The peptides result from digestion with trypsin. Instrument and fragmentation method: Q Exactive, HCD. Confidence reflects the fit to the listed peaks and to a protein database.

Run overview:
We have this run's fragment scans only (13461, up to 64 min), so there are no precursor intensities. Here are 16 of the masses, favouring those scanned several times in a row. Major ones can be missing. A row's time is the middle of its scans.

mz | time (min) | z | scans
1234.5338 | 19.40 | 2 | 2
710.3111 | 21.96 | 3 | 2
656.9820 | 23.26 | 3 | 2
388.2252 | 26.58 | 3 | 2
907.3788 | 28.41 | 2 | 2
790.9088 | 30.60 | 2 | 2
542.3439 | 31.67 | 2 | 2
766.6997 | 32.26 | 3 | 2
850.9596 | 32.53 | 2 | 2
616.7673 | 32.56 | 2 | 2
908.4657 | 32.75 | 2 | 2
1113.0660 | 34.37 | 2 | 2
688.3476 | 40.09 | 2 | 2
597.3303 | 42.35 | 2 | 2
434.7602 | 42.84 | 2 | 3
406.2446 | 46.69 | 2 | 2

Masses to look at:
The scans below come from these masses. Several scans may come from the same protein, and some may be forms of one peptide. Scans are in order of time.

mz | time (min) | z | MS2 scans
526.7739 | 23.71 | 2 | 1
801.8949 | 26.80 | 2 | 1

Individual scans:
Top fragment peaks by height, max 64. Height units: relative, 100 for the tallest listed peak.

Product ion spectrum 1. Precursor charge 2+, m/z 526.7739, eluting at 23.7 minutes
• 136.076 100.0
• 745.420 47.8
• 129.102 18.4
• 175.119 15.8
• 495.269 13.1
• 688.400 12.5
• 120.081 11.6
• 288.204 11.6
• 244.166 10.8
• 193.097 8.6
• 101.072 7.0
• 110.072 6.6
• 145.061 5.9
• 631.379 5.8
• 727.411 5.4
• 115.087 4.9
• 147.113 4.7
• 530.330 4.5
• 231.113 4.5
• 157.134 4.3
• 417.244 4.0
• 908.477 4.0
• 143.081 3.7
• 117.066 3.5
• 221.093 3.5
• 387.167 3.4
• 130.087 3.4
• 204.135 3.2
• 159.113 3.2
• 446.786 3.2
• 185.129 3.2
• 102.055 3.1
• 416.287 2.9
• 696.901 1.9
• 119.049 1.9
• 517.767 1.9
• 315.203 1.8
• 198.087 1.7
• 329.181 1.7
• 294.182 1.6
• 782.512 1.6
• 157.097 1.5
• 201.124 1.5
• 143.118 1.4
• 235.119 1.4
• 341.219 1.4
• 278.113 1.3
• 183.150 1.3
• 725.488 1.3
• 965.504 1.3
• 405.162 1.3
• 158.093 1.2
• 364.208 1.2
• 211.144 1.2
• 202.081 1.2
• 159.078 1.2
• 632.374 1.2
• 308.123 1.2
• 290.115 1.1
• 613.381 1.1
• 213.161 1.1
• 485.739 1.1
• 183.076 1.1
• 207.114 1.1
Interpreted peaks:
175.119 y(1)
288.204 y(2)
417.244 y(3)
745.420 y(6)
908.477 y(7)
965.504 y(8)
145.061 b(2)
308.123 b(3)
158.093 y(1)-NH3
329.181 y(5)-NH3²⁺
727.411 y(6)-H2O
364.208 y(6)-H2O²⁺
290.115 b(3)-H2O
117.066 a(2)
517.767 prec-H2O²⁺
193.097 int GY-CO
221.093 int GY
102.055 Imm-E
136.076 Imm-Y
Likeliest peptide: SGYAEKELR (55%); else SGAYEKELR (15%)
The order of two neighbouring residues is in doubt.

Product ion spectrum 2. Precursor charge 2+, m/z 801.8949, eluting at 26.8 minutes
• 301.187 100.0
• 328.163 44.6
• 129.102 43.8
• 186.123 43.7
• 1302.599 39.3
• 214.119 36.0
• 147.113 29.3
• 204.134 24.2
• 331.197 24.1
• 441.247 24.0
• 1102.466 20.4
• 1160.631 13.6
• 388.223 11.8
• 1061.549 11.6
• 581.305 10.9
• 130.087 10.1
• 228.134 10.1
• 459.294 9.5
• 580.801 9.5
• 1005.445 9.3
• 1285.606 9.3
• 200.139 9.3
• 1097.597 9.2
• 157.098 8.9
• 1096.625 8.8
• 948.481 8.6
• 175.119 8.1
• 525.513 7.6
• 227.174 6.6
Interpreted peaks:
147.113 y(1)
129.102 y(1)-H2O
130.087 y(1)-NH3
Likeliest peptide: RGINGSEGDGAEIAEK (30%)

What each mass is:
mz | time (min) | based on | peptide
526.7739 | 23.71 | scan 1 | SGYAEKELR (uncertain)
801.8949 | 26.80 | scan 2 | RGINGSEGDGAEIAEK (only a guess)